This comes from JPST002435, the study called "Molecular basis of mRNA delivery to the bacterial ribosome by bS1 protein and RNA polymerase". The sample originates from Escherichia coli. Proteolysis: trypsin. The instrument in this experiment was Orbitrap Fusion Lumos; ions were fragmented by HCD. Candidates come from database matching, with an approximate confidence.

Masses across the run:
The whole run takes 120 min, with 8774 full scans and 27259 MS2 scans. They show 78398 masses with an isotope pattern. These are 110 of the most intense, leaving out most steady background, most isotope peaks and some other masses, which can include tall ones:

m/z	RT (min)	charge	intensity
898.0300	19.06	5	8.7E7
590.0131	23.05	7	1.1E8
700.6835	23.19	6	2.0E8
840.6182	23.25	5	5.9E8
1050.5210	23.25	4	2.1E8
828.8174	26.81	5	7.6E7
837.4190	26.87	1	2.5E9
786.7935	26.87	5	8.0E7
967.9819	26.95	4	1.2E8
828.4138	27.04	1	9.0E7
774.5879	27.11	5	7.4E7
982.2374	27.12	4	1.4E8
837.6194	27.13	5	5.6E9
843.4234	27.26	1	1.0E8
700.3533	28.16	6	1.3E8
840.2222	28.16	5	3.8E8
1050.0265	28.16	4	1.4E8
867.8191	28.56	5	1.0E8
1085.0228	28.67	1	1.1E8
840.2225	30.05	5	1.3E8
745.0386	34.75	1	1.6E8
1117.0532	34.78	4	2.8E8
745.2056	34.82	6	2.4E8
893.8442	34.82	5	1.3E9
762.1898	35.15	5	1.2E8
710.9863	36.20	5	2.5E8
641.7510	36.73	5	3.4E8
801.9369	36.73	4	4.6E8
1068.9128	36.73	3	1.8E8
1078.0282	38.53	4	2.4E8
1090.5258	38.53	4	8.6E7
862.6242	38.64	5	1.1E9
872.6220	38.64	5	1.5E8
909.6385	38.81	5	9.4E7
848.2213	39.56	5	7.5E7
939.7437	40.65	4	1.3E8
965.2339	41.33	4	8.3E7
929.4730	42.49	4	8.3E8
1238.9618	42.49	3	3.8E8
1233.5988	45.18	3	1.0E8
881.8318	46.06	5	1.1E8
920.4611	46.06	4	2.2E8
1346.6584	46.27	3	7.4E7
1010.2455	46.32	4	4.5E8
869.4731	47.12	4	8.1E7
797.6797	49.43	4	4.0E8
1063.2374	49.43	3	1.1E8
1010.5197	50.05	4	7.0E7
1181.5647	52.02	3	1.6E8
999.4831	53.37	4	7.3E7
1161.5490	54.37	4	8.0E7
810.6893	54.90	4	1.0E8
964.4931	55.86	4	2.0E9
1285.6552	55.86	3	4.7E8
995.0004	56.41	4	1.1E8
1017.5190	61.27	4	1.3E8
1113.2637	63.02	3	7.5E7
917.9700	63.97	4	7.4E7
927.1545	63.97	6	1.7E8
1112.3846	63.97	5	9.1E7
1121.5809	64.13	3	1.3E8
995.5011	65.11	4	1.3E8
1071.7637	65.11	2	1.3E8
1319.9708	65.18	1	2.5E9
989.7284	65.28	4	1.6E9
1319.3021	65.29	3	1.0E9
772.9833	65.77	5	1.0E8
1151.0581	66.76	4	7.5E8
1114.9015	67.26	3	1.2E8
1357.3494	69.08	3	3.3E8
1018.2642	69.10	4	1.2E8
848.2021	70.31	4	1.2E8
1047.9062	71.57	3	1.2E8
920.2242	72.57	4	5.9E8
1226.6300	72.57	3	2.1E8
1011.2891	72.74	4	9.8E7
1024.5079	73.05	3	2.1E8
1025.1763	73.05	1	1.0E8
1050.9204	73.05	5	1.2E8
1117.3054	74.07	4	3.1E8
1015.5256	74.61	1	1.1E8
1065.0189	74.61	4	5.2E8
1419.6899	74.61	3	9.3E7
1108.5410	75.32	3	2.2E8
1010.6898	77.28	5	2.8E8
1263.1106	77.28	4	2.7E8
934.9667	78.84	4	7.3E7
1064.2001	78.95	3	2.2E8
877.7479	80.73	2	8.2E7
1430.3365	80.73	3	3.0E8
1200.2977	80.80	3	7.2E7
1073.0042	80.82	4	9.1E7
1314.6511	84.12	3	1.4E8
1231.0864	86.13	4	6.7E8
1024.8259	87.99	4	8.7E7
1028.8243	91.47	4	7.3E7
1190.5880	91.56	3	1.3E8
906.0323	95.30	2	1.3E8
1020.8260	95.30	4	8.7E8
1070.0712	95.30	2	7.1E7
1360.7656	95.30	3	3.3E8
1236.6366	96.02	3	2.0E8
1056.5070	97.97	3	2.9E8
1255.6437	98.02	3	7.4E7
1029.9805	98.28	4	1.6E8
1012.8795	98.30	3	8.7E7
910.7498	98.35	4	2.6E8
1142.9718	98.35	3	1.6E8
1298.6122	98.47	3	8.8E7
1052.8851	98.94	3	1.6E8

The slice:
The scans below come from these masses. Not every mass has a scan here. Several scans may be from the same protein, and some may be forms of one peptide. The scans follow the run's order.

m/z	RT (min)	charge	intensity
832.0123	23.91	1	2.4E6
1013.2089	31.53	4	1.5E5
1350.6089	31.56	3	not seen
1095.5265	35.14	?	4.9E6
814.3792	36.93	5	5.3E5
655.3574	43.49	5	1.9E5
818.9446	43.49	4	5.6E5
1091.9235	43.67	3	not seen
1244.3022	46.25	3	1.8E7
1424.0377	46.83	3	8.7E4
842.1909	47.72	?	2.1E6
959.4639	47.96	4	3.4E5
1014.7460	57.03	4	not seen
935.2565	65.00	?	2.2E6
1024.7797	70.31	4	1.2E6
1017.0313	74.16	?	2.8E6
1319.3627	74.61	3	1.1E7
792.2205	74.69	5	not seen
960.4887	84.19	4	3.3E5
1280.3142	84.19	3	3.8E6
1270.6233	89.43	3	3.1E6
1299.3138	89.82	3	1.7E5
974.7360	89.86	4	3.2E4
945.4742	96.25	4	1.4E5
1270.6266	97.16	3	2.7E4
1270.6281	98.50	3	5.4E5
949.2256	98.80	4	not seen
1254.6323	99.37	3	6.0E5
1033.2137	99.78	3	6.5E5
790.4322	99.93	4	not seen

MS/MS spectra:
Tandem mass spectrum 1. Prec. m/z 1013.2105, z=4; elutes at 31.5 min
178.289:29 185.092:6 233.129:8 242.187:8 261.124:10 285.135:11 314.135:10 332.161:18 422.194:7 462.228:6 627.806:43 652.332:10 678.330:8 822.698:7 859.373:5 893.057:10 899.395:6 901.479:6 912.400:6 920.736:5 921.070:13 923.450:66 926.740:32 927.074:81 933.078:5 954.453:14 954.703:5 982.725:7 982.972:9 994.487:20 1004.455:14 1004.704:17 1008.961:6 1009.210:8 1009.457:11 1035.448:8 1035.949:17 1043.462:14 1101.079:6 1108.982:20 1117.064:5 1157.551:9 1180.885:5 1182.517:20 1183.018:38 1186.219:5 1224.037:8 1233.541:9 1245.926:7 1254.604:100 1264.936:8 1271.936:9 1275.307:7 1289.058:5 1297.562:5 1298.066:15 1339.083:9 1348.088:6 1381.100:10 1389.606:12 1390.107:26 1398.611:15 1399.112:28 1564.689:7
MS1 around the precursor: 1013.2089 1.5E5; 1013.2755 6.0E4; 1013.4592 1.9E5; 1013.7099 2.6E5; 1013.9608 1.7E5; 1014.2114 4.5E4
Annotated peaks: 652.33 (y6) | 923.45 (y9) | 462.23 (y9^2+) | 994.49 (y10) | 1157.55 (y11) | 1254.60 (y12) | 627.81 (y12^2+) | 678.33 (y13^2+) | 285.14 (b2) | 422.19 (b3) | 1035.45 (b18^2+) | 1108.98 (b19^2+) | 1182.52 (b20^2+) | 1297.56 (b22^2+) | 1348.09 (b23^2+) | 1398.61 (b24^2+) | 1224.04 (b21-H2O^2+) | 1339.08 (b23-H2O^2+) | 1389.61 (b24-H2O^2+) | 1008.96 (p-NH3^4+) | 185.09 (internal-PS) | 233.13 (internal-PY-CO) | 261.12 (internal-PY) | 332.16 (internal-PYA) | 1009.21 (p-NH3^4+ isotope) | 1009.46 (p-NH3^4+ 2nd isotope) | 1035.95 (b18^2+ isotope) | 1183.02 (b20^2+ isotope) | 1298.07 (b22^2+ isotope) | 1390.11 (b24-H2O^2+ isotope) | 1399.11 (b24^2+ isotope)
Proposed sequence: FHHISTDEVYGDLHSTDDFFTETTPYAPSSPYSASK - probable, 90%

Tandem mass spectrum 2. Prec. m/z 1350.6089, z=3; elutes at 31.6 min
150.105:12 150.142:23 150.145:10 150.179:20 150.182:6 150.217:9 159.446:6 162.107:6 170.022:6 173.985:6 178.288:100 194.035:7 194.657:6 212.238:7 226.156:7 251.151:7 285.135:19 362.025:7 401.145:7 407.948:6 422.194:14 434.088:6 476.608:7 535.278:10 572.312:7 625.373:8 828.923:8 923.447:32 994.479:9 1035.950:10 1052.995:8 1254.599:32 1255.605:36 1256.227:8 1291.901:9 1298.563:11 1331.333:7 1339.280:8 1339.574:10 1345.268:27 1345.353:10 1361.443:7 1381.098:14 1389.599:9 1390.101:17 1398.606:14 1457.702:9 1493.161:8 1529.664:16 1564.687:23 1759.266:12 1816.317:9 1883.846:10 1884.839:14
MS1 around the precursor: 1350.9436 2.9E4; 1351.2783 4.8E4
The same neutral mass as scan 1, at another charge and at about the same time. Shared peaks include scan 1's b2, b3, b24^2+, y9, y10 and y12.
Annotated peaks: 923.45 (y9) | 994.48 (y10) | 1254.60 (y12) | 285.14 (b2) | 422.19 (b3) | 535.28 (b4) | 1398.61 (b24^2+) | 1389.60 (b24-H2O^2+) | 1255.61 (y12 isotope) | 1390.10 (b24-H2O^2+ isotope)
Proposed sequence: FHHISTDEVYGDLHSTDDFFTETTPYAPSSPYSASK - uncertain, 60%

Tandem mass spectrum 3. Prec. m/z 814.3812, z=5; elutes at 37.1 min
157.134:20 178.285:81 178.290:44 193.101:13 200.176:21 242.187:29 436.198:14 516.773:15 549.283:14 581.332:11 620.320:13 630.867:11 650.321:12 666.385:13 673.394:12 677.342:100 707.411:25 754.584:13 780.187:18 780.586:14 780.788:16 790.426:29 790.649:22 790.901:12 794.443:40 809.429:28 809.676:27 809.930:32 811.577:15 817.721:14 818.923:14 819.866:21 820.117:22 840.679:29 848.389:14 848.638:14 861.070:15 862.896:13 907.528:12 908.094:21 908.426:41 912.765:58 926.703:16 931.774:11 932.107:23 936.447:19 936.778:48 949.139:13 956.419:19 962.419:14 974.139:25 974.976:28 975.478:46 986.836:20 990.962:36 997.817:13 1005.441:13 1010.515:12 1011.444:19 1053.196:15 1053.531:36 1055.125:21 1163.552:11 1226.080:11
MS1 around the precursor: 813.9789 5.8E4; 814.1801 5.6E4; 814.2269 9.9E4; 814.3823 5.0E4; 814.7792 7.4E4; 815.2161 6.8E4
Annotated peaks: 436.20 (y3) | 549.28 (y4) | 620.32 (y5) | 677.34 (y6) | 790.43 (y7) | 962.42 (b26^3+) | 1011.44 (b27^3+) | 1055.13 (b28^3+)
Proposed sequence: KNGLHSVC(+57.02)EEASC(+57.02)PNLAEC(+57.02)FNHGTATFMILGAIC(+57.02)TR as its M+2 isotope - uncertain, 45% or KN(+0.98)GLHSVC(+57.02)EEASC(+57.02)PNLAEC(+57.02)FNHGTATFMILGAIC(+57.02)TR as its M+1 isotope - outside chance, 10%

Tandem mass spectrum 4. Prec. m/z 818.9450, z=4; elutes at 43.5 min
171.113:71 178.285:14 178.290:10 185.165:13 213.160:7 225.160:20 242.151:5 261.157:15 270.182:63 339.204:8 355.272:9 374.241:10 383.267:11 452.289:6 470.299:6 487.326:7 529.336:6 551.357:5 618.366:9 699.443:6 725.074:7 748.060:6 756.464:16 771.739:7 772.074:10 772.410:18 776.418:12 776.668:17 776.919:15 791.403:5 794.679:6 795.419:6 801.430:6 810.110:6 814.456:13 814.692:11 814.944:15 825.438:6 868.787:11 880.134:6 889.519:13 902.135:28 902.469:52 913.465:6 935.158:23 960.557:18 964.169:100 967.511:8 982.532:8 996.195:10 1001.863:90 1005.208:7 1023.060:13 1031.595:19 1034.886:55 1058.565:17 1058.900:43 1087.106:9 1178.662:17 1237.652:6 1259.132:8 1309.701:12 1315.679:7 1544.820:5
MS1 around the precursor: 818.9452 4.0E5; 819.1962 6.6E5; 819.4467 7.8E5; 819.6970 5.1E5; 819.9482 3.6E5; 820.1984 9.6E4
Annotated peaks: 261.16 (y2) | 374.24 (y3) | 487.33 (y4) | 618.37 (y5) | 889.52 (y8) | 960.56 (y9) | 1031.60 (y10) | 1178.66 (y11) | 1309.70 (y12) | 772.41 (y14^2+) | 1023.06 (y18^2+) | 1087.11 (y19^2+) | 725.07 (y19^3+) | 1237.65 (y22^2+) | 825.44 (y22^3+) | 902.14 (y24^3+) | 935.16 (y25^3+) | 964.17 (y26^3+) | 1001.86 (y27^3+) | 1034.89 (y28^3+) | 776.42 (y28^4+) | 1058.57 (y29^3+) | 171.11 (b2) | 270.18 (b3) | 383.27 (b4) | 470.30 (b5) | 982.53 (b18^2+) | 748.06 (b20^3+) | 771.74 (b21^3+) | 795.42 (b22^3+) | 452.29 (b5-H2O) | 551.36 (b6-H2O) | 967.51 (b10-H2O) | 355.27 (a4) | 814.69 (p-NH3^4+) | 185.17 (internal-VL-CO) | 213.16 (internal-VL) | 772.07 (b21^3+ isotope) | 776.67 (y28^4+ isotope) | 776.92 (y28^4+ 2nd isotope) | 814.94 (p-NH3^4+ isotope) | 902.47 (y24^3+ isotope) | 1058.90 (y29^3+ isotope)
Proposed sequence: VAVLSVTEGEDKPLKYPHMFAAASLMLLNK - secure, 99%

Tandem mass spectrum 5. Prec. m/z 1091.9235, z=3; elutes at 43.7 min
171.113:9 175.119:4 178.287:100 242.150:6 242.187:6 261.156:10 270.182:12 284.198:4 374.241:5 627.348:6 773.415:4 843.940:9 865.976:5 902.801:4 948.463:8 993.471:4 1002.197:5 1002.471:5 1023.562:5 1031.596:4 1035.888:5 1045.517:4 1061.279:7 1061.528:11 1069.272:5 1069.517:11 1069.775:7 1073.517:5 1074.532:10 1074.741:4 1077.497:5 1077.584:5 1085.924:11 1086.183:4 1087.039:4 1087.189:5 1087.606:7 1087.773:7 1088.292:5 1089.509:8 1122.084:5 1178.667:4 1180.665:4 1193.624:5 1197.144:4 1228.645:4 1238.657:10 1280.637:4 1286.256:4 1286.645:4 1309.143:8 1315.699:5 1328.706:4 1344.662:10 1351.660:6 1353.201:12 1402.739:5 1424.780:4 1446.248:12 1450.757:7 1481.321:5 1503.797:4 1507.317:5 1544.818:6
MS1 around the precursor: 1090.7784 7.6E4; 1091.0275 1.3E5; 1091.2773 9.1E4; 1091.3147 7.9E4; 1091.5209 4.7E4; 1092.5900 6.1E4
Annotated peaks: 261.16 (y2) | 374.24 (y3) | 1031.60 (y10) | 1178.67 (y11) | 171.11 (b2) | 270.18 (b3) | 1228.65 (b12) | 242.19 (a3)
Proposed sequence: VAVLSVTEGEDKPLKYPHMFAAASLMLLNK as its M+1 isotope - uncertain, 50% or VAVLSVTEGEDKPLKYPHMFAAASLMLLN(+0.98)K - outside chance, 10%

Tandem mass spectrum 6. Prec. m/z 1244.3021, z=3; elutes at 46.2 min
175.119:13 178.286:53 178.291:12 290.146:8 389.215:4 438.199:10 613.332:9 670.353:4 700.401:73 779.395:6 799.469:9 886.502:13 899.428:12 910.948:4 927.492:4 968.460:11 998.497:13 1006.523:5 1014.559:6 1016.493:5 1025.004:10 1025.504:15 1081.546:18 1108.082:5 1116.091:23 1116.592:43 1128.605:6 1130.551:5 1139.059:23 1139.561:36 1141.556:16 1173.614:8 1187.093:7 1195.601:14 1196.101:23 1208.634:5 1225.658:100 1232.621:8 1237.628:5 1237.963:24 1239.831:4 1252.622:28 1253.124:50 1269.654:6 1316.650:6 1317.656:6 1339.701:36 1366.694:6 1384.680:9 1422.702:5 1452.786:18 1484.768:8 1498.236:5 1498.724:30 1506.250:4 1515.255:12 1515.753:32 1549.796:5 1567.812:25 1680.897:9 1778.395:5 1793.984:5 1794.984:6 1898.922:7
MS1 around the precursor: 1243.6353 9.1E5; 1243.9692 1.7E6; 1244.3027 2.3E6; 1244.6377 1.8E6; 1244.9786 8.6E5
Annotated peaks: 175.12 (y1) | 290.15 (y2) | 389.22 (y3) | 700.40 (y6) | 799.47 (y7) | 886.50 (y8) | 1014.56 (y9) | 1128.61 (y10) | 1225.66 (y11) | 613.33 (y11^2+) | 1339.70 (y12) | 670.35 (y12^2+) | 1452.79 (y13) | 1567.81 (y14) | 1680.90 (y15) | 1793.98 (y16) | 1549.80 (y27^2+) | 899.43 (b8) | 998.50 (b9) | 1208.63 (y11-NH3) | 1237.63 (b11-H2O) | 1794.98 (y16 isotope)
Proposed sequence: GVSFEIEHVEKDNLPQDLIDLNPNQSVPTLVDR - favoured, 75%

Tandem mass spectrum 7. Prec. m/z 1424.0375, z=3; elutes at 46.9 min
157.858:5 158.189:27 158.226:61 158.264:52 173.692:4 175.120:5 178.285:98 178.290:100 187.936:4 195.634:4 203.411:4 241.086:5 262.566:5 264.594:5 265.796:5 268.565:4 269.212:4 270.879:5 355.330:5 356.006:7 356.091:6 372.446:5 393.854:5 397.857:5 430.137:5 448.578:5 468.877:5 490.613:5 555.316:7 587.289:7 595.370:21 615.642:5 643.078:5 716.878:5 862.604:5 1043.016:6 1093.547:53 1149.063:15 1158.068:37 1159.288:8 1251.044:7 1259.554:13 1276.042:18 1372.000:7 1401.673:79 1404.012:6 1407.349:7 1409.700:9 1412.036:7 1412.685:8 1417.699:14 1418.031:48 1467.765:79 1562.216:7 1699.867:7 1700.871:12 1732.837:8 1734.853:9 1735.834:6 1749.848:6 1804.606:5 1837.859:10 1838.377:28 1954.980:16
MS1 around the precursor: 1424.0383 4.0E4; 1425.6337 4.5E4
Annotated peaks: 175.12 (y1) | 595.37 (y5) | 1734.85 (y14) | 1093.55 (y18^2+) | 1158.07 (y19^2+) | 1401.67 (y23^2+) | 1467.77 (b14) | 1954.98 (b18) | 1837.86 (b32^2+) | 1149.06 (y19-H2O^2+) | 1417.70 (p-H2O^3+) | 1418.03 (p-NH3^3+)
Proposed sequence: GRNEGVLQLSLNADPQFDEPPKESYC(+57.02)EQIIMDHLGLR as its M+1 isotope - uncertain, 60%

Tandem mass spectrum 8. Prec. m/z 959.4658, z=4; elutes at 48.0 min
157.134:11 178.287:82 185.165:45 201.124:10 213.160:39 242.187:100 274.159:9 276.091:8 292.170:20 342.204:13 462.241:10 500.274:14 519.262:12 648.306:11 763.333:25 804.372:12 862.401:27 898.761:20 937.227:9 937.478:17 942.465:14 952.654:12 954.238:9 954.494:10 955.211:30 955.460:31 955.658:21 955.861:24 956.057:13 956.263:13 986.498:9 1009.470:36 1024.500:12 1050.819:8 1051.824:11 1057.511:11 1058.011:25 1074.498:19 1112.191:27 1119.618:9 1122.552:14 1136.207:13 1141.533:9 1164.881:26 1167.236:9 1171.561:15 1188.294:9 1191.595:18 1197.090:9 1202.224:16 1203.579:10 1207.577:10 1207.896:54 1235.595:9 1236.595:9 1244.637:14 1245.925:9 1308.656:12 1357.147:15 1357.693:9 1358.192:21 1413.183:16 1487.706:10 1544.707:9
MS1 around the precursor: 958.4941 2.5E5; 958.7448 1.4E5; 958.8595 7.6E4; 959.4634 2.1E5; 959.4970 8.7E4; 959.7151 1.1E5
Annotated peaks: 1236.60 (y10) | 1009.47 (b9) | 1235.60 (b21^2+) | 862.40 (y6-H2O) | 955.21 (p-NH3^4+) | 955.46 (p-NH3^4+ isotope)
Proposed sequence: LFDEVGYQGWIGC(+57.02)EYKPRGLTEEGLGWFDAWR - outside chance, 25%

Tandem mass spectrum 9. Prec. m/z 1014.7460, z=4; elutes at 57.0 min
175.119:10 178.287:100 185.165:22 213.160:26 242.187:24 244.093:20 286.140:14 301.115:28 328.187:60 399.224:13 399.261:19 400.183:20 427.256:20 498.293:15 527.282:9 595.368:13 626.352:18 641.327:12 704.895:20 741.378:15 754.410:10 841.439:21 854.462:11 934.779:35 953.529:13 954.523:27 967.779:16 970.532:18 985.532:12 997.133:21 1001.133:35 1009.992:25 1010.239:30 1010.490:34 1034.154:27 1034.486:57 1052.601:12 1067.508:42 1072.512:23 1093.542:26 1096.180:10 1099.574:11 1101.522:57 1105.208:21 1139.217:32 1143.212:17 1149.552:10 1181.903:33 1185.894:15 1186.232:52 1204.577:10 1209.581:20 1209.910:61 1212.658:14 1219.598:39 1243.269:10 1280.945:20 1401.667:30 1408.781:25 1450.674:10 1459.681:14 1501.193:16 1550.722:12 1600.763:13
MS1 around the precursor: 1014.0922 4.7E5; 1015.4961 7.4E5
Annotated peaks: 175.12 (y1) | 595.37 (y5) | 399.22 (y10^3+) | 1093.54 (y18^2+) | 1401.67 (y23^2+) | 934.78 (y23^3+) | 1072.51 (y27^3+) | 1101.52 (y28^3+) | 1139.22 (y29^3+) | 1181.90 (y30^3+) | 1219.60 (y31^3+) | 244.09 (b2) | 301.12 (b3) | 400.18 (b4) | 641.33 (b6) | 754.41 (b7) | 841.44 (b8) | 954.52 (b9) | 1149.55 (y19-NH3^2+) | 1450.67 (y24-NH3^2+) | 1010.24 (p-H2O^4+) | 1010.49 (p-NH3^4+) | 286.14 (internal-EGV)
Proposed sequence: NEGVLQLSLNADPQFDEPPKESYC(+57.02)EQIIMDHLGLR - probable, 90%
Looks chimeric with: LVDVAQDLVVTEDDC(+57.02)GTHEGIM(+15.99)MTPVIEGGDVKEPLR [z=4] - 213.16 (b2) | 328.19 (b3) | 427.26 (b4) | 498.29 (b5) | 626.35 (b6) | 741.38 (b7) | 854.46 (b8) | 953.53 (b9) | 970.53 (y9) | 1052.60 (b10) | 1099.57 (y10) | 1212.66 (y11) | 1408.78 (y13)

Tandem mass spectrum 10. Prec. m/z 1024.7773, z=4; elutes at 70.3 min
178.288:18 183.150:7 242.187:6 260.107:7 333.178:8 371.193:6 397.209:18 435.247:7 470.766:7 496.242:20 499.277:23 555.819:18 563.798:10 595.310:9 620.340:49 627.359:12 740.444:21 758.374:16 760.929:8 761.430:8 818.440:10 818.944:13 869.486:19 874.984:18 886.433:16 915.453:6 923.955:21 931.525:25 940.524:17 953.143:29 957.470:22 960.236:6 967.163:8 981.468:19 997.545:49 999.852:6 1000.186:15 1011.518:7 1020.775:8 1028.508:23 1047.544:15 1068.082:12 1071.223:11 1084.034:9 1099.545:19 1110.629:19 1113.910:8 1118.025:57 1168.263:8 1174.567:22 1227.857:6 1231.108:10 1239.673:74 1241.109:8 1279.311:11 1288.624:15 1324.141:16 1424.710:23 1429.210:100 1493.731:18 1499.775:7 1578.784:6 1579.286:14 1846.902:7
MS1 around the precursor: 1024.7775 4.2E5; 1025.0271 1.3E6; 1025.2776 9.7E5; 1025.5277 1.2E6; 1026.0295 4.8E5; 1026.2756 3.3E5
Annotated peaks: 333.18 (y3) | 496.24 (y4) | 595.31 (y5) | 758.37 (y6) | 886.43 (y7) | 957.47 (y8) | 1028.51 (y9) | 1099.55 (y10) | 1424.71 (y13) | 1846.90 (y17) | 923.96 (y17^2+) | 981.47 (y18^2+) | 1118.03 (y20^2+) | 1174.57 (y21^2+) | 1231.11 (y22^2+) | 1288.62 (y23^2+) | 1324.14 (y24^2+) | 1429.21 (y26^2+) | 953.14 (y26^3+) | 1493.73 (y27^2+) | 1578.78 (y29^2+) | 627.36 (b6) | 740.44 (b7) | 869.49 (b8) | 435.25 (b8^2+) | 940.52 (b9) | 470.77 (b9^2+) | 997.55 (b10) | 499.28 (b10^2+) | 1110.63 (b11) | 555.82 (b11^2+) | 1239.67 (b12) | 620.34 (b12^2+) | 760.93 (b15^2+) | 818.44 (b16^2+) | 874.98 (b17^2+) | 931.53 (b18^2+) | 1068.08 (b20^2+) | 999.85 (b28^3+) | 371.19 (internal-IEAG) | 397.21 (internal-GLEP) | 761.43 (b15^2+ isotope) | 818.94 (b16^2+ isotope) | 1000.19 (b28^3+ isotope) | 1579.29 (y29^2+ isotope)
Proposed sequence: TRGQIAIEAGLEPLADLLWSDPSHTPEVAAAQYVYADK - secure, 99%

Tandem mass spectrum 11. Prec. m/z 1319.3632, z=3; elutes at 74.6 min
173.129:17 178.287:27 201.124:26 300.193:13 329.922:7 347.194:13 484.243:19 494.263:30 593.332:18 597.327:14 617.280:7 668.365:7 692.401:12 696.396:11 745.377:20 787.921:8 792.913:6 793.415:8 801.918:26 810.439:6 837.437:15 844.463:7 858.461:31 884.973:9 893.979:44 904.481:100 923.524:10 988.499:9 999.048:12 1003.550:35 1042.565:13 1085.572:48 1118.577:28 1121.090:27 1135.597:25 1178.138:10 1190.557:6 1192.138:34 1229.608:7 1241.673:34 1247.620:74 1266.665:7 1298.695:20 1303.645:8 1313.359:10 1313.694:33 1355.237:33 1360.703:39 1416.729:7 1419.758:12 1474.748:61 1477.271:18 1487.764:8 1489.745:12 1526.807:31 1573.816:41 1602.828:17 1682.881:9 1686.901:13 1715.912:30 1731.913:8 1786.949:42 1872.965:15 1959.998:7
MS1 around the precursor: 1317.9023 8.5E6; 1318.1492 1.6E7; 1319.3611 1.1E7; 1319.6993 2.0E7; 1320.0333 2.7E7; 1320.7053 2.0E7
Annotated peaks: 347.19 (y3) | 494.26 (y4) | 593.33 (y5) | 692.40 (y6) | 904.48 (y8) | 1003.55 (y9) | 1118.58 (y10) | 1474.75 (y13) | 1573.82 (y14) | 1686.90 (y15) | 1872.97 (y17) | 1960.00 (y18) | 1085.57 (y20^2+) | 1121.09 (y21^2+) | 201.12 (b2) | 300.19 (b3) | 617.28 (b6) | 745.38 (b7) | 988.50 (b9) | 1247.62 (b12) | 1360.70 (b13) | 1489.75 (b14) | 1602.83 (b15) | 801.92 (b15^2+) | 1715.91 (b16) | 858.46 (b16^2+) | 1786.95 (b17) | 893.98 (b17^2+) | 999.05 (b19^2+) | 1042.57 (b20^2+) | 1135.60 (b22^2+) | 1192.14 (b23^2+) | 1241.67 (b24^2+) | 1298.70 (b25^2+) | 1355.24 (b26^2+) | 1419.76 (b27^2+) | 1477.27 (b28^2+) | 1526.81 (b29^2+) | 1731.91 (b33^2+) | 484.24 (b5-H2O) | 1229.61 (b12-H2O) | 792.91 (b15-H2O^2+) | 884.97 (b17-H2O^2+) | 173.13 (a2) | 1313.36 (p-H2O^3+) | 1313.69 (p-NH3^3+) | 597.33 (internal-PLSGEI) | 793.42 (b15-H2O^2+ isotope)
Proposed sequence: SLVSDDKKDTGTIEIIAPLSGEIVNIEDVPDVVFAEK - secure, 99%

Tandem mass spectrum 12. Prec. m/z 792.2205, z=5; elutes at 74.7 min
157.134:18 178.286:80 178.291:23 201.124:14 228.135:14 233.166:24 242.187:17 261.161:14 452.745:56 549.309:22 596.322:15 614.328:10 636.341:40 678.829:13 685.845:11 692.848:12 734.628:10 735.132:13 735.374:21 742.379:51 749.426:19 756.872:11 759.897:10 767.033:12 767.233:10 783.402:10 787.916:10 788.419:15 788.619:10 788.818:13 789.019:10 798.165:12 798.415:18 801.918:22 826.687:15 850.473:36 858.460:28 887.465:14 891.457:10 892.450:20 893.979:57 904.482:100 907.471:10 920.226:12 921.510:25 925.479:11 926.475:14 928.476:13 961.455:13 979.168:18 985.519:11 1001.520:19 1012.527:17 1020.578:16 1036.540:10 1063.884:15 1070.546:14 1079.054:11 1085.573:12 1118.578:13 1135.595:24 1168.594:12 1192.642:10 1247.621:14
Annotated peaks: 904.48 (y8) | 452.75 (y8^2+) | 1118.58 (y10) | 1085.57 (y20^2+) | 201.12 (b2) | 1247.62 (b12) | 801.92 (b15^2+) | 858.46 (b16^2+) | 893.98 (b17^2+) | 596.32 (b17^3+) | 1135.60 (b22^2+) | 928.48 (y17-NH3^2+) | 788.42 (p-H2O^5+) | 788.62 (p-NH3^5+) | 788.82 (p-NH3^5+ isotope) | 789.02 (p-NH3^5+ 2nd isotope)
Proposed sequence: SLVSDDKKDTGTIEIIAPLSGEIVNIEDVPDVVFAEK as its M+1 isotope - uncertain, 55%

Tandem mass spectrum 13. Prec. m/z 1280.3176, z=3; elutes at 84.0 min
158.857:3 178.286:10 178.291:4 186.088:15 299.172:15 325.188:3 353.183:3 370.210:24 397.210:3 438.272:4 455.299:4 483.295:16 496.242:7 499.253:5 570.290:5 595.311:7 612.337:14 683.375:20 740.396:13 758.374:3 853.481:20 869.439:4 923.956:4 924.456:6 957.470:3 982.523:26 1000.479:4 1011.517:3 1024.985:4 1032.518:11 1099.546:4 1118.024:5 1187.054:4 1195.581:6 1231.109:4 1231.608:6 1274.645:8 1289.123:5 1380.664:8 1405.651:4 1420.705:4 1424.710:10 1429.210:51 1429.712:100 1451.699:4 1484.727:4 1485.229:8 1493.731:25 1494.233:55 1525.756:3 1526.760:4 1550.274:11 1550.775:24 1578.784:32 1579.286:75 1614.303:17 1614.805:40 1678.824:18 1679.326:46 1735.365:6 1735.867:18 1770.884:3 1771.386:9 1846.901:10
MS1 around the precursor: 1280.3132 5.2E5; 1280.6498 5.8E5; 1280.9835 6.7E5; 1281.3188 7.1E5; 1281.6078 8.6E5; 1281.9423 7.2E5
Relative to scan 10, the neutral mass is about 257.15 Da lighter. Shared peaks include that scan's y13, y17, y17^2+, y20^2+, y22^2+, y26^2+, y27^2+ and y29^2+. Moved by the same mass: scan 10's b6 to 370.21 (b4 here), b7 to 483.30 (b5 here), b8 to 612.34 (b6 here), b9 to 683.38 (b7 here), b10 to 740.40 (b8 here).
Annotated peaks: 496.24 (y4) | 595.31 (y5) | 758.37 (y6) | 957.47 (y8) | 1099.55 (y10) | 1424.71 (y13) | 1525.76 (y14) | 1846.90 (y17) | 923.96 (y17^2+) | 1024.99 (y19^2+) | 1118.02 (y20^2+) | 1231.11 (y22^2+) | 1429.21 (y26^2+) | 1493.73 (y27^2+) | 1550.27 (y28^2+) | 1578.78 (y29^2+) | 1614.30 (y30^2+) | 1678.82 (y31^2+) | 1735.37 (y32^2+) | 1770.88 (y33^2+) | 186.09 (b2) | 299.17 (b3) | 370.21 (b4) | 483.30 (b5) | 612.34 (b6) | 683.38 (b7) | 740.40 (b8) | 853.48 (b9) | 982.52 (b10) | 1420.71 (y26-NH3^2+) | 1484.73 (y27-H2O^2+) | 1485.23 (y27-NH3^2+) | 353.18 (b4-NH3) | 455.30 (a5) | 1274.65 (p-NH3^3+) | 397.21 (internal-GLEP) | 924.46 (y17^2+ isotope) | 1231.61 (y22^2+ isotope) | 1429.71 (y26^2+ isotope) | 1494.23 (y27^2+ isotope) | 1526.76 (y14 isotope) | 1550.78 (y28^2+ isotope) | 1579.29 (y29^2+ isotope) | 1614.81 (y30^2+ isotope) | 1679.33 (y31^2+ isotope) | 1735.87 (y32^2+ isotope) | 1771.39 (y33^2+ isotope)
Proposed sequence: GQIAIEAGLEPLADLLWSDPSHTPEVAAAQYVYADK - secure, 99%

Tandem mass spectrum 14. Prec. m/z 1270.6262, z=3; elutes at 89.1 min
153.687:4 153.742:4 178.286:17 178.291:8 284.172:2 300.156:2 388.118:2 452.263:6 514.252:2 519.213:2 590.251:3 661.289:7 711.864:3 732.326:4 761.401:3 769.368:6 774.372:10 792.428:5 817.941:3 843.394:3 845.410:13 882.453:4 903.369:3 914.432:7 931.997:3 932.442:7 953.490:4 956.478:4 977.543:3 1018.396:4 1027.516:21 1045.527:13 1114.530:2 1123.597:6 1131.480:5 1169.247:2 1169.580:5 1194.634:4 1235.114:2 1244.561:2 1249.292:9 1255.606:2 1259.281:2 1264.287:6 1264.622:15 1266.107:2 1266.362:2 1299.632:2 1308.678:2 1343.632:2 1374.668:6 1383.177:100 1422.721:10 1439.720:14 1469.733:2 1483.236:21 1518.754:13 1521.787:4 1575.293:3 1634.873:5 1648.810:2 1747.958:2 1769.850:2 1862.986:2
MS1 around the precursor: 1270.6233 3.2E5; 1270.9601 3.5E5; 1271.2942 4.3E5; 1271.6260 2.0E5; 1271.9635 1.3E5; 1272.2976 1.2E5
Annotated peaks: 284.17 (y2) | 452.26 (y4) | 769.37 (y7) | 882.45 (y8) | 953.49 (y9) | 1123.60 (y11) | 1194.63 (y12) | 1308.68 (y13) | 1422.72 (y14) | 711.86 (y14^2+) | 1521.79 (y15) | 761.40 (y15^2+) | 1634.87 (y16) | 817.94 (y16^2+) | 1747.96 (y17) | 1862.99 (y18) | 932.00 (y18^2+) | 1383.18 (y25^2+) | 1439.72 (y26^2+) | 1483.24 (y27^2+) | 1518.75 (y28^2+) | 1575.29 (y29^2+) | 1648.81 (y30^2+) | 514.25 (b5) | 661.29 (b6) | 774.37 (b7) | 845.41 (b8) | 932.44 (b9) | 1045.53 (b10) | 1374.67 (y25-NH3^2+) | 914.43 (b9-H2O) | 1027.52 (b10-H2O) | 1249.29 (p-CH4SO^3+) | 1264.62 (p-H2O^3+) | 519.21 (internal-IEEM(+15.99))
Proposed sequence: AAIEEM(+15.99)LASLPAEW(+31.99)C(+57.02)NIDILVNNAGLALGMEPAHK - favoured, 70%

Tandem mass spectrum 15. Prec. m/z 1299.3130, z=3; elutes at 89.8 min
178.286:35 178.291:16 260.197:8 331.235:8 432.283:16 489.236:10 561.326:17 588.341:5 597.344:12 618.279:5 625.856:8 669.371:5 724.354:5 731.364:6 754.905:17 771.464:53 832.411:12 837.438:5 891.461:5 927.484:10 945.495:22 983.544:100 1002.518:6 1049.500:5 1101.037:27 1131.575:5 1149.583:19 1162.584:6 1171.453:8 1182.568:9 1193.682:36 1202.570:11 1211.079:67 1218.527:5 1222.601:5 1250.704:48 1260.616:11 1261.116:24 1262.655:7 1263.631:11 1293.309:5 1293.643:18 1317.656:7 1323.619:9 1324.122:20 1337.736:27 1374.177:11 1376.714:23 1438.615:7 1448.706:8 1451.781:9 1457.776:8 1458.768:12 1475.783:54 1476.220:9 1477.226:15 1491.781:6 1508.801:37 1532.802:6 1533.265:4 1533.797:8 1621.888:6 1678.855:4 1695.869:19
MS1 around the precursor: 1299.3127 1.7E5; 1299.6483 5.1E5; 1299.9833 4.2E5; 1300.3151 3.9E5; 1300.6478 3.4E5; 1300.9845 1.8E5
Annotated peaks: 260.20 (y2) | 331.24 (y3) | 432.28 (y4) | 561.33 (y5) | 771.46 (y7) | 983.54 (y9) | 1193.68 (y11) | 597.34 (y11^2+) | 1250.70 (y12) | 625.86 (y12^2+) | 1337.74 (y13) | 669.37 (y13^2+) | 1451.78 (y14) | 1508.80 (y15) | 754.91 (y15^2+) | 1621.89 (y16) | 891.46 (y17^2+) | 1101.04 (y21^2+) | 1182.57 (y22^2+) | 1211.08 (y23^2+) | 1260.62 (y24^2+) | 1374.18 (y26^2+) | 1476.22 (y28^2+) | 588.34 (b5) | 832.41 (b7) | 945.50 (b8) | 1002.52 (b9) | 1149.58 (b10) | 1263.63 (b11) | 1376.71 (b12) | 1475.78 (b13) | 1532.80 (b14) | 1695.87 (b15) | 1491.78 (y15-NH3) | 1202.57 (y23-NH3^2+) | 927.48 (b8-H2O) | 1131.58 (b10-H2O) | 1457.78 (b13-H2O) | 1458.77 (b13-NH3) | 1678.86 (b15-NH3) | 1293.31 (p-H2O^3+) | 1293.64 (p-NH3^3+) | 489.24 (internal-PYLD) | 618.28 (internal-PYLDE) | 731.36 (internal-PYLDEL) | 1261.12 (y24^2+ isotope) | 1533.80 (b14 isotope)
Proposed sequence: LTPYLDELGFNLVGYGC(+57.02)TTC(+57.02)IGNSGPLPDPIETAIK - secure, 99%

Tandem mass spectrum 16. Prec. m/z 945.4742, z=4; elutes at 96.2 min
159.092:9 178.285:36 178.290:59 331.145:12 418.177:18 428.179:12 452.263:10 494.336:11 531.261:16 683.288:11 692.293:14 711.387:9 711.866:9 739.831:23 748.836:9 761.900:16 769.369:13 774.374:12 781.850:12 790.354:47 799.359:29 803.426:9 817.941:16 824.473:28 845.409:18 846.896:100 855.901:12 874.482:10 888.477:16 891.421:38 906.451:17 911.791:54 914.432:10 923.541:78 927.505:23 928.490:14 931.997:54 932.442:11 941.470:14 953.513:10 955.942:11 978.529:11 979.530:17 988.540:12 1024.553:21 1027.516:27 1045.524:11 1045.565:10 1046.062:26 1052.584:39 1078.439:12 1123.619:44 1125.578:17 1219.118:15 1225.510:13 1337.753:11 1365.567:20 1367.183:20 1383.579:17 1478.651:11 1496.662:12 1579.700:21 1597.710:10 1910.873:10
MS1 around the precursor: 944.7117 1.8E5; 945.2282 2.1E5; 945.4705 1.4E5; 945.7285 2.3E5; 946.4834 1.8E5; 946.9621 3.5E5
Annotated peaks: 452.26 (y4) | 769.37 (y7) | 711.87 (y14^2+) | 817.94 (y16^2+) | 874.48 (y17^2+) | 932.00 (y18^2+) | 988.54 (y19^2+) | 1045.57 (y20^2+) | 1125.58 (y21^2+) | 1367.18 (y25^2+) | 911.79 (y25^3+) | 774.37 (b7) | 845.41 (b8) | 932.44 (b9) | 1045.52 (b10) | 979.53 (y19-H2O^2+) | 914.43 (b9-H2O) | 1027.52 (b10-H2O) | 159.09 (imm. W) | 1046.06 (y20^2+ isotope)
Proposed sequence: AAIEEM(+15.99)LASLPAEWC(+57.02)NIDILVNNAGLALGMEPAHK as its M+1 isotope - probable, 90%

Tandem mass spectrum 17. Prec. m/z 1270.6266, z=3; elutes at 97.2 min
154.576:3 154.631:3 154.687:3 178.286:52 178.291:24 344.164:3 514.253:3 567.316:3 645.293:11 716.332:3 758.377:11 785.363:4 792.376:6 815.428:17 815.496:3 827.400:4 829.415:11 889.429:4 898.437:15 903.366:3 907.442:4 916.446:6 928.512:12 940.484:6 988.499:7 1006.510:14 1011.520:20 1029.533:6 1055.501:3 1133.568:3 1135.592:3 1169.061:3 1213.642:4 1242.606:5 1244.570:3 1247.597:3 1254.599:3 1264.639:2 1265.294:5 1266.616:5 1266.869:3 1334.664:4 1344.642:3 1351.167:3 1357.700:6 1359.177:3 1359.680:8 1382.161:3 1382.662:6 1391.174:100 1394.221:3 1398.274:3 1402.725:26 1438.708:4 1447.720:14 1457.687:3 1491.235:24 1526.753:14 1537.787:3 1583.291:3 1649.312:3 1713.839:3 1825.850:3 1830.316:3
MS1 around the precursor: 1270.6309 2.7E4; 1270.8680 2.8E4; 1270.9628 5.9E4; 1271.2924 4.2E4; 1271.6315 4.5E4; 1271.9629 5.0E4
Annotated peaks: 785.36 (y7) | 1438.71 (y14) | 1537.79 (y15) | 1133.57 (y21^2+) | 1242.61 (y22^2+) | 1391.17 (y25^2+) | 1447.72 (y26^2+) | 1491.24 (y27^2+) | 1526.75 (y28^2+) | 1583.29 (y29^2+) | 514.25 (b5) | 645.29 (b6) | 758.38 (b7) | 829.42 (b8) | 916.45 (b9) | 1029.53 (b10) | 1359.18 (y25-CH4SO^2+) | 1382.16 (y25-H2O^2+) | 1382.66 (y25-NH3^2+) | 1011.52 (b10-H2O) | 1359.68 (y25-CH4SO^2+ isotope)
Proposed sequence: AAIEEMLASLPAEW(+31.99)C(+57.02)NIDILVNNAGLALGM(+15.99)EPAHK - uncertain, 40%

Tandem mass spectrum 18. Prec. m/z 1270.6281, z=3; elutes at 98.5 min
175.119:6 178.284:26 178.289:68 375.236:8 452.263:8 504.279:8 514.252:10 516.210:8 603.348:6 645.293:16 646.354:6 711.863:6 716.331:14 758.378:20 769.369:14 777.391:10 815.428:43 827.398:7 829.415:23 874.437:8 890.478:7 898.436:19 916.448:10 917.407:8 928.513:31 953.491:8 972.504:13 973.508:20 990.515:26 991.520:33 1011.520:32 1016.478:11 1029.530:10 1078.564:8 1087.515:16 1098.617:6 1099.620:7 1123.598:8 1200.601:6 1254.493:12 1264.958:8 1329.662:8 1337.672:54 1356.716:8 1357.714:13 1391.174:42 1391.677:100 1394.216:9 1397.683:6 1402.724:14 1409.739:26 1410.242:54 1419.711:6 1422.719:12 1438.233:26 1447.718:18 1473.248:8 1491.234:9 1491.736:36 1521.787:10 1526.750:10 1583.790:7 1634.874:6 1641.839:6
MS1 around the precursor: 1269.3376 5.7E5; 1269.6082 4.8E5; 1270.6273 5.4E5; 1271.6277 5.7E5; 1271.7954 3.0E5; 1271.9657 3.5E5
Annotated peaks: 452.26 (y4) | 769.37 (y7) | 953.49 (y9) | 1123.60 (y11) | 1422.72 (y14) | 711.86 (y14^2+) | 1521.79 (y15) | 1634.87 (y16) | 1391.17 (y25^2+) | 1447.72 (y26^2+) | 1491.23 (y27^2+) | 1526.75 (y28^2+) | 514.25 (b5) | 645.29 (b6) | 758.38 (b7) | 829.42 (b8) | 916.45 (b9) | 1029.53 (b10) | 898.44 (b9-H2O) | 1011.52 (b10-H2O) | 1264.96 (p-NH3^3+) | 1391.68 (y25^2+ isotope)
Proposed sequence: AAIEEMLASLP(+15.99)AEW(+31.99)C(+57.02)NIDILVNNAGLALGMEPAHK - uncertain, 40%

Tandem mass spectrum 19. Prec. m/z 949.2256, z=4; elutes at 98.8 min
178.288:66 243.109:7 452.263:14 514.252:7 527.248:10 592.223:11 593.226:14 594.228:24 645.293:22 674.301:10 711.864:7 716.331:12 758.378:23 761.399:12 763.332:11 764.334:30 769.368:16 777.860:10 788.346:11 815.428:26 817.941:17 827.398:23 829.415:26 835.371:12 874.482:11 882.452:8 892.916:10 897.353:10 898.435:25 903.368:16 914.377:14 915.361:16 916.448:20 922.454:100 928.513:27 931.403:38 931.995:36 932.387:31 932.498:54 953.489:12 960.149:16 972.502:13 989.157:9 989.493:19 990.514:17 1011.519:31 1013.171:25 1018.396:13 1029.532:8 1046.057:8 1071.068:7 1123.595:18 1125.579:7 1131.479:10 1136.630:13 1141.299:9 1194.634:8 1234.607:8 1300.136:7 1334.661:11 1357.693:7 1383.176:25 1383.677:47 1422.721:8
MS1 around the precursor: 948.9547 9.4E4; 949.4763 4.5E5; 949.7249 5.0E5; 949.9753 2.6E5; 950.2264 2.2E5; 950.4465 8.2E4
Annotated peaks: 452.26 (y4) | 769.37 (y7) | 882.45 (y8) | 953.49 (y9) | 1123.60 (y11) | 1194.63 (y12) | 1422.72 (y14) | 711.86 (y14^2+) | 761.40 (y15^2+) | 817.94 (y16^2+) | 874.48 (y17^2+) | 932.00 (y18^2+) | 1125.58 (y21^2+) | 1234.61 (y22^2+) | 1334.66 (y24^2+) | 1383.18 (y25^2+) | 922.45 (y25^3+) | 960.15 (y26^3+) | 989.16 (y27^3+) | 514.25 (b5) | 645.29 (b6) | 758.38 (b7) | 829.42 (b8) | 916.45 (b9) | 1029.53 (b10) | 898.44 (b9-H2O) | 1011.52 (b10-H2O) | 243.11 (internal-NAG) | 932.50 (y18^2+ isotope) | 989.49 (y27^3+ isotope) | 1383.68 (y25^2+ isotope)
Proposed sequence: AAIEEMLASLPAEW(+31.99)C(+57.02)NIDILVNNAGLALGMEPAHK - probable, 90%

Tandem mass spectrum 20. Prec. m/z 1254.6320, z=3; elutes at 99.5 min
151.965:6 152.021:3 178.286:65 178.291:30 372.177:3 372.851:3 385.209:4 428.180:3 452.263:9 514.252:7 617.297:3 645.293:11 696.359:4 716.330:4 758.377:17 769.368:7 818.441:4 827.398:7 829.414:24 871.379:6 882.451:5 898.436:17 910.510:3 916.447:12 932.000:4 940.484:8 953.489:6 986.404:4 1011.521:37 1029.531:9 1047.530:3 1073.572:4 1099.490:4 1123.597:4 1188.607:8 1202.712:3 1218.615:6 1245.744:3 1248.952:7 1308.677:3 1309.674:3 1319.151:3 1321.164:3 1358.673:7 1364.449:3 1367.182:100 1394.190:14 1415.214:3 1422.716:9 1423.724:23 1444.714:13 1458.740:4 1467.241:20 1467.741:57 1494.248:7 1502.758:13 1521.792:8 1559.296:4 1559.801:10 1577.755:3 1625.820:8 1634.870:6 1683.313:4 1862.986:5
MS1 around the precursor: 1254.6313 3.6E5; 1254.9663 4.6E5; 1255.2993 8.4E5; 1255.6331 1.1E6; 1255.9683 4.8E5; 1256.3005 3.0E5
Compared with scan 19, this peptide measures about 32.00 Da lighter. Shared peaks include that scan's b10, y4, y7, y8, y9, y11, y14 and y18^2+. Shifted by that mass, divided by the ion's charge: scan 19's y22^2+ to 1218.62, y25^2+ to 1367.18.
Annotated peaks: 452.26 (y4) | 769.37 (y7) | 882.45 (y8) | 953.49 (y9) | 1123.60 (y11) | 1308.68 (y13) | 1422.72 (y14) | 1521.79 (y15) | 1634.87 (y16) | 1862.99 (y18) | 932.00 (y18^2+) | 1218.62 (y22^2+) | 1367.18 (y25^2+) | 1423.72 (y26^2+) | 1467.24 (y27^2+) | 1502.76 (y28^2+) | 1559.30 (y29^2+) | 385.21 (b4) | 514.25 (b5) | 645.29 (b6) | 758.38 (b7) | 829.41 (b8) | 916.45 (b9) | 1029.53 (b10) | 1358.67 (y25-NH3^2+) | 1415.21 (y26-NH3^2+) | 1458.74 (y27-NH3^2+) | 1494.25 (y28-NH3^2+) | 898.44 (b9-H2O) | 1011.52 (b10-H2O) | 617.30 (a6) | 1248.95 (p-NH3^3+) | 372.18 (internal-IEE) | 1309.67 (y13 isotope) | 1467.74 (y27^2+ isotope) | 1559.80 (y29^2+ isotope)
Proposed sequence: AAIEEMLASLPAEWC(+57.02)NIDILVNNAGLALGMEPAHK - secure, 99%

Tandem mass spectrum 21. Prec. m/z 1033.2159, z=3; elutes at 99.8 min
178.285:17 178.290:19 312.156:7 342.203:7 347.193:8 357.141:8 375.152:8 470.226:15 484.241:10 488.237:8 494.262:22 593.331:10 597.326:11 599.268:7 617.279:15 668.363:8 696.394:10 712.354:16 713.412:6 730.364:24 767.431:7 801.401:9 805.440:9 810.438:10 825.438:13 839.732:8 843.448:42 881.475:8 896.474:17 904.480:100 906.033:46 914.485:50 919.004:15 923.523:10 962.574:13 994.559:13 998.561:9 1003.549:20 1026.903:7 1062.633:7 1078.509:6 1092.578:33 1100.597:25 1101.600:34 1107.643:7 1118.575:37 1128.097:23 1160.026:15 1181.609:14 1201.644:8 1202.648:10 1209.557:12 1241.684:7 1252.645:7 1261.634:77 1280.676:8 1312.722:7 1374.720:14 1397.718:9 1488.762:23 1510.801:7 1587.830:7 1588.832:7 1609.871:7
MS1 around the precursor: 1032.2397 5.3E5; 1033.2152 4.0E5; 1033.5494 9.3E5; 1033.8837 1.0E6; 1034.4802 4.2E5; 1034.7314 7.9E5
Against scan 11, the neutral mass is about 858.44 Da lighter. The peaks in common include scan 11's y3, y4, y5, y8, y9 and y10.
Annotated peaks: 347.19 (y3) | 494.26 (y4) | 593.33 (y5) | 904.48 (y8) | 1003.55 (y9) | 1118.58 (y10) | 1261.63 (y11) | 1374.72 (y12) | 1488.76 (y13) | 1587.83 (y14) | 1092.58 (y20^2+) | 1128.10 (y21^2+) | 375.15 (b4) | 488.24 (b5) | 617.28 (b6) | 730.36 (b7) | 843.45 (b8) | 914.49 (b9) | 1397.72 (b14) | 1510.80 (b15) | 1609.87 (b16) | 357.14 (b4-H2O) | 470.23 (b5-H2O) | 599.27 (b6-H2O) | 712.35 (b7-H2O) | 825.44 (b8-H2O) | 896.47 (b9-H2O) | 312.16 (internal-DVP) | 342.20 (internal-EIV) | 484.24 (internal-PLSGE) | 597.33 (internal-PLSGEI) | 1588.83 (y14 isotope)
Proposed sequence: DTGTIEIIAPLSGEIVNIE(+14.02)DVPDVVFAEK - probable, 90%

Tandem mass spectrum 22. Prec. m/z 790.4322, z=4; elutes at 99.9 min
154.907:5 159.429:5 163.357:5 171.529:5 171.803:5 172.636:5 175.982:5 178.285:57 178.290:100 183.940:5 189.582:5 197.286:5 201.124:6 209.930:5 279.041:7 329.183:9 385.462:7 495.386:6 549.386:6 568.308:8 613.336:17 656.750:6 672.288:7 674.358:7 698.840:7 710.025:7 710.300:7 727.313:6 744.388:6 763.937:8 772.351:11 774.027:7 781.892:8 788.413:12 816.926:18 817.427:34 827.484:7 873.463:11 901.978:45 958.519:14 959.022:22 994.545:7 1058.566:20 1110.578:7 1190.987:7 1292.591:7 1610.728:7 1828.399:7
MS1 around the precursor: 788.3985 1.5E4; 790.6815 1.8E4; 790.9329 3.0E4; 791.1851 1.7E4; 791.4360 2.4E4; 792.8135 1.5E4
Annotated peaks: 1058.57 (y9) | 674.36 (y12^2+) | 788.41 (y14^2+) | 816.93 (y15^2+) | 873.46 (y16^2+) | 901.98 (y17^2+) | 958.52 (y18^2+) | 329.18 (b3) | 568.31 (b6-H2O) | 817.43 (y15^2+ isotope) | 959.02 (y18^2+ isotope)
Proposed sequence: TNLASVILQMTALGLGDIAAFPFVEAPDKR - probable, 90%

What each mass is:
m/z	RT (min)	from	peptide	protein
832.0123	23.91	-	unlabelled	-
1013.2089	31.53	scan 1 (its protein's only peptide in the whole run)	FHHISTDEVYGDLHSTDDFFTETTPYAPSSPYSASK	rffG (rests on one peptide)
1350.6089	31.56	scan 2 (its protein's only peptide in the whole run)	FHHISTDEVYGDLHSTDDFFTETTPYAPSSPYSASK (uncertain)	rffG, if the peptide is right (rests on one peptide)
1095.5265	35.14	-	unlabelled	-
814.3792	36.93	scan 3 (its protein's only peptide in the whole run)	KNGLHSVC(+57.02)EEASC(+57.02)PNLAEC(+57.02)FNHGTATFMILGAIC(+57.02)TR as its M+2 isotope (only a guess)	lipA, if the peptide is right (rests on one peptide)
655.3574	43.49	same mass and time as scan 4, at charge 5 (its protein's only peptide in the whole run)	VAVLSVTEGEDKPLKYPHMFAAASLMLLNK	hypB (rests on one peptide)
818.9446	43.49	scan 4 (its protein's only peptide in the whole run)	VAVLSVTEGEDKPLKYPHMFAAASLMLLNK	hypB (rests on one peptide)
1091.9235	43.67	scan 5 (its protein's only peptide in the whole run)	VAVLSVTEGEDKPLKYPHMFAAASLMLLNK as its M+1 isotope (uncertain)	hypB, if the peptide is right (rests on one peptide)
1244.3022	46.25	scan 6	GVSFEIEHVEKDNLPQDLIDLNPNQSVPTLVDR (uncertain)	-
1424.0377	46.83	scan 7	GRNEGVLQLSLNADPQFDEPPKESYC(+57.02)EQIIMDHLGLR as its M+1 isotope (uncertain)	yhgF, if the peptide is right
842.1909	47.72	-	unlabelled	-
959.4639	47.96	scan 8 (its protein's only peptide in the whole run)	LFDEVGYQGWIGC(+57.02)EYKPRGLTEEGLGWFDAWR (only a guess)	otnI, if the peptide is right (rests on one peptide)
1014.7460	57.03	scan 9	NEGVLQLSLNADPQFDEPPKESYC(+57.02)EQIIMDHLGLR	yhgF
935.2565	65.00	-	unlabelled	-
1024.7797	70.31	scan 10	TRGQIAIEAGLEPLADLLWSDPSHTPEVAAAQYVYADK	yhgF
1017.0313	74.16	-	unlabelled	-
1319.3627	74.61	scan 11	SLVSDDKKDTGTIEIIAPLSGEIVNIEDVPDVVFAEK	crr
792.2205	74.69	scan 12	SLVSDDKKDTGTIEIIAPLSGEIVNIEDVPDVVFAEK as its M+1 isotope (uncertain)	crr, if the peptide is right
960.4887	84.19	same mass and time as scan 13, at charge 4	GQIAIEAGLEPLADLLWSDPSHTPEVAAAQYVYADK	yhgF
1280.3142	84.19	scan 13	GQIAIEAGLEPLADLLWSDPSHTPEVAAAQYVYADK	yhgF
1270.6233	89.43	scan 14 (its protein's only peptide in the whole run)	AAIEEM(+15.99)LASLPAEW(+31.99)C(+57.02)NIDILVNNAGLALGMEPAHK (uncertain)	ydfG, if the peptide is right (rests on one peptide)
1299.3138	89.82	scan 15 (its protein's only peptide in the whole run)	LTPYLDELGFNLVGYGC(+57.02)TTC(+57.02)IGNSGPLPDPIETAIK	acnA (rests on one peptide)
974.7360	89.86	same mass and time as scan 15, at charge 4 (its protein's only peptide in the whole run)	LTPYLDELGFNLVGYGC(+57.02)TTC(+57.02)IGNSGPLPDPIETAIK	acnA (rests on one peptide)
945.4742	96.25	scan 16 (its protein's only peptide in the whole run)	AAIEEM(+15.99)LASLPAEWC(+57.02)NIDILVNNAGLALGMEPAHK as its M+1 isotope	ydfG (rests on one peptide)
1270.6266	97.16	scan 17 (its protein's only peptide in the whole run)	AAIEEMLASLPAEW(+31.99)C(+57.02)NIDILVNNAGLALGM(+15.99)EPAHK (only a guess)	ydfG, if the peptide is right (rests on one peptide)
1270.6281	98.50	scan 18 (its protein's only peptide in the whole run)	AAIEEMLASLP(+15.99)AEW(+31.99)C(+57.02)NIDILVNNAGLALGMEPAHK (only a guess)	ydfG, if the peptide is right (rests on one peptide)
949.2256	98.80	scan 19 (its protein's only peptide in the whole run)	AAIEEMLASLPAEW(+31.99)C(+57.02)NIDILVNNAGLALGMEPAHK	ydfG (rests on one peptide)
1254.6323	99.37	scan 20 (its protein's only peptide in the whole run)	AAIEEMLASLPAEWC(+57.02)NIDILVNNAGLALGMEPAHK	ydfG (rests on one peptide)
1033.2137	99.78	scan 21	DTGTIEIIAPLSGEIVNIE(+14.02)DVPDVVFAEK	crr
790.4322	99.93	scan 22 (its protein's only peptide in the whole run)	TNLASVILQMTALGLGDIAAFPFVEAPDKR	hrpA (rests on one peptide)

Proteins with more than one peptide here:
- Scans 9, 10 and 13: 3 peptides of Protein YhgF (yhgF, P46837). These scans cover residues 113-150 and 231-265 of its 773 residues. Scan 7 may belong here too.
- Scans 11 and 21: 2 peptides of PTS system glucose-specific EIIA component (crr, P69783). These scans cover residues 9-45 of its 169 residues. Scan 12 may belong here too.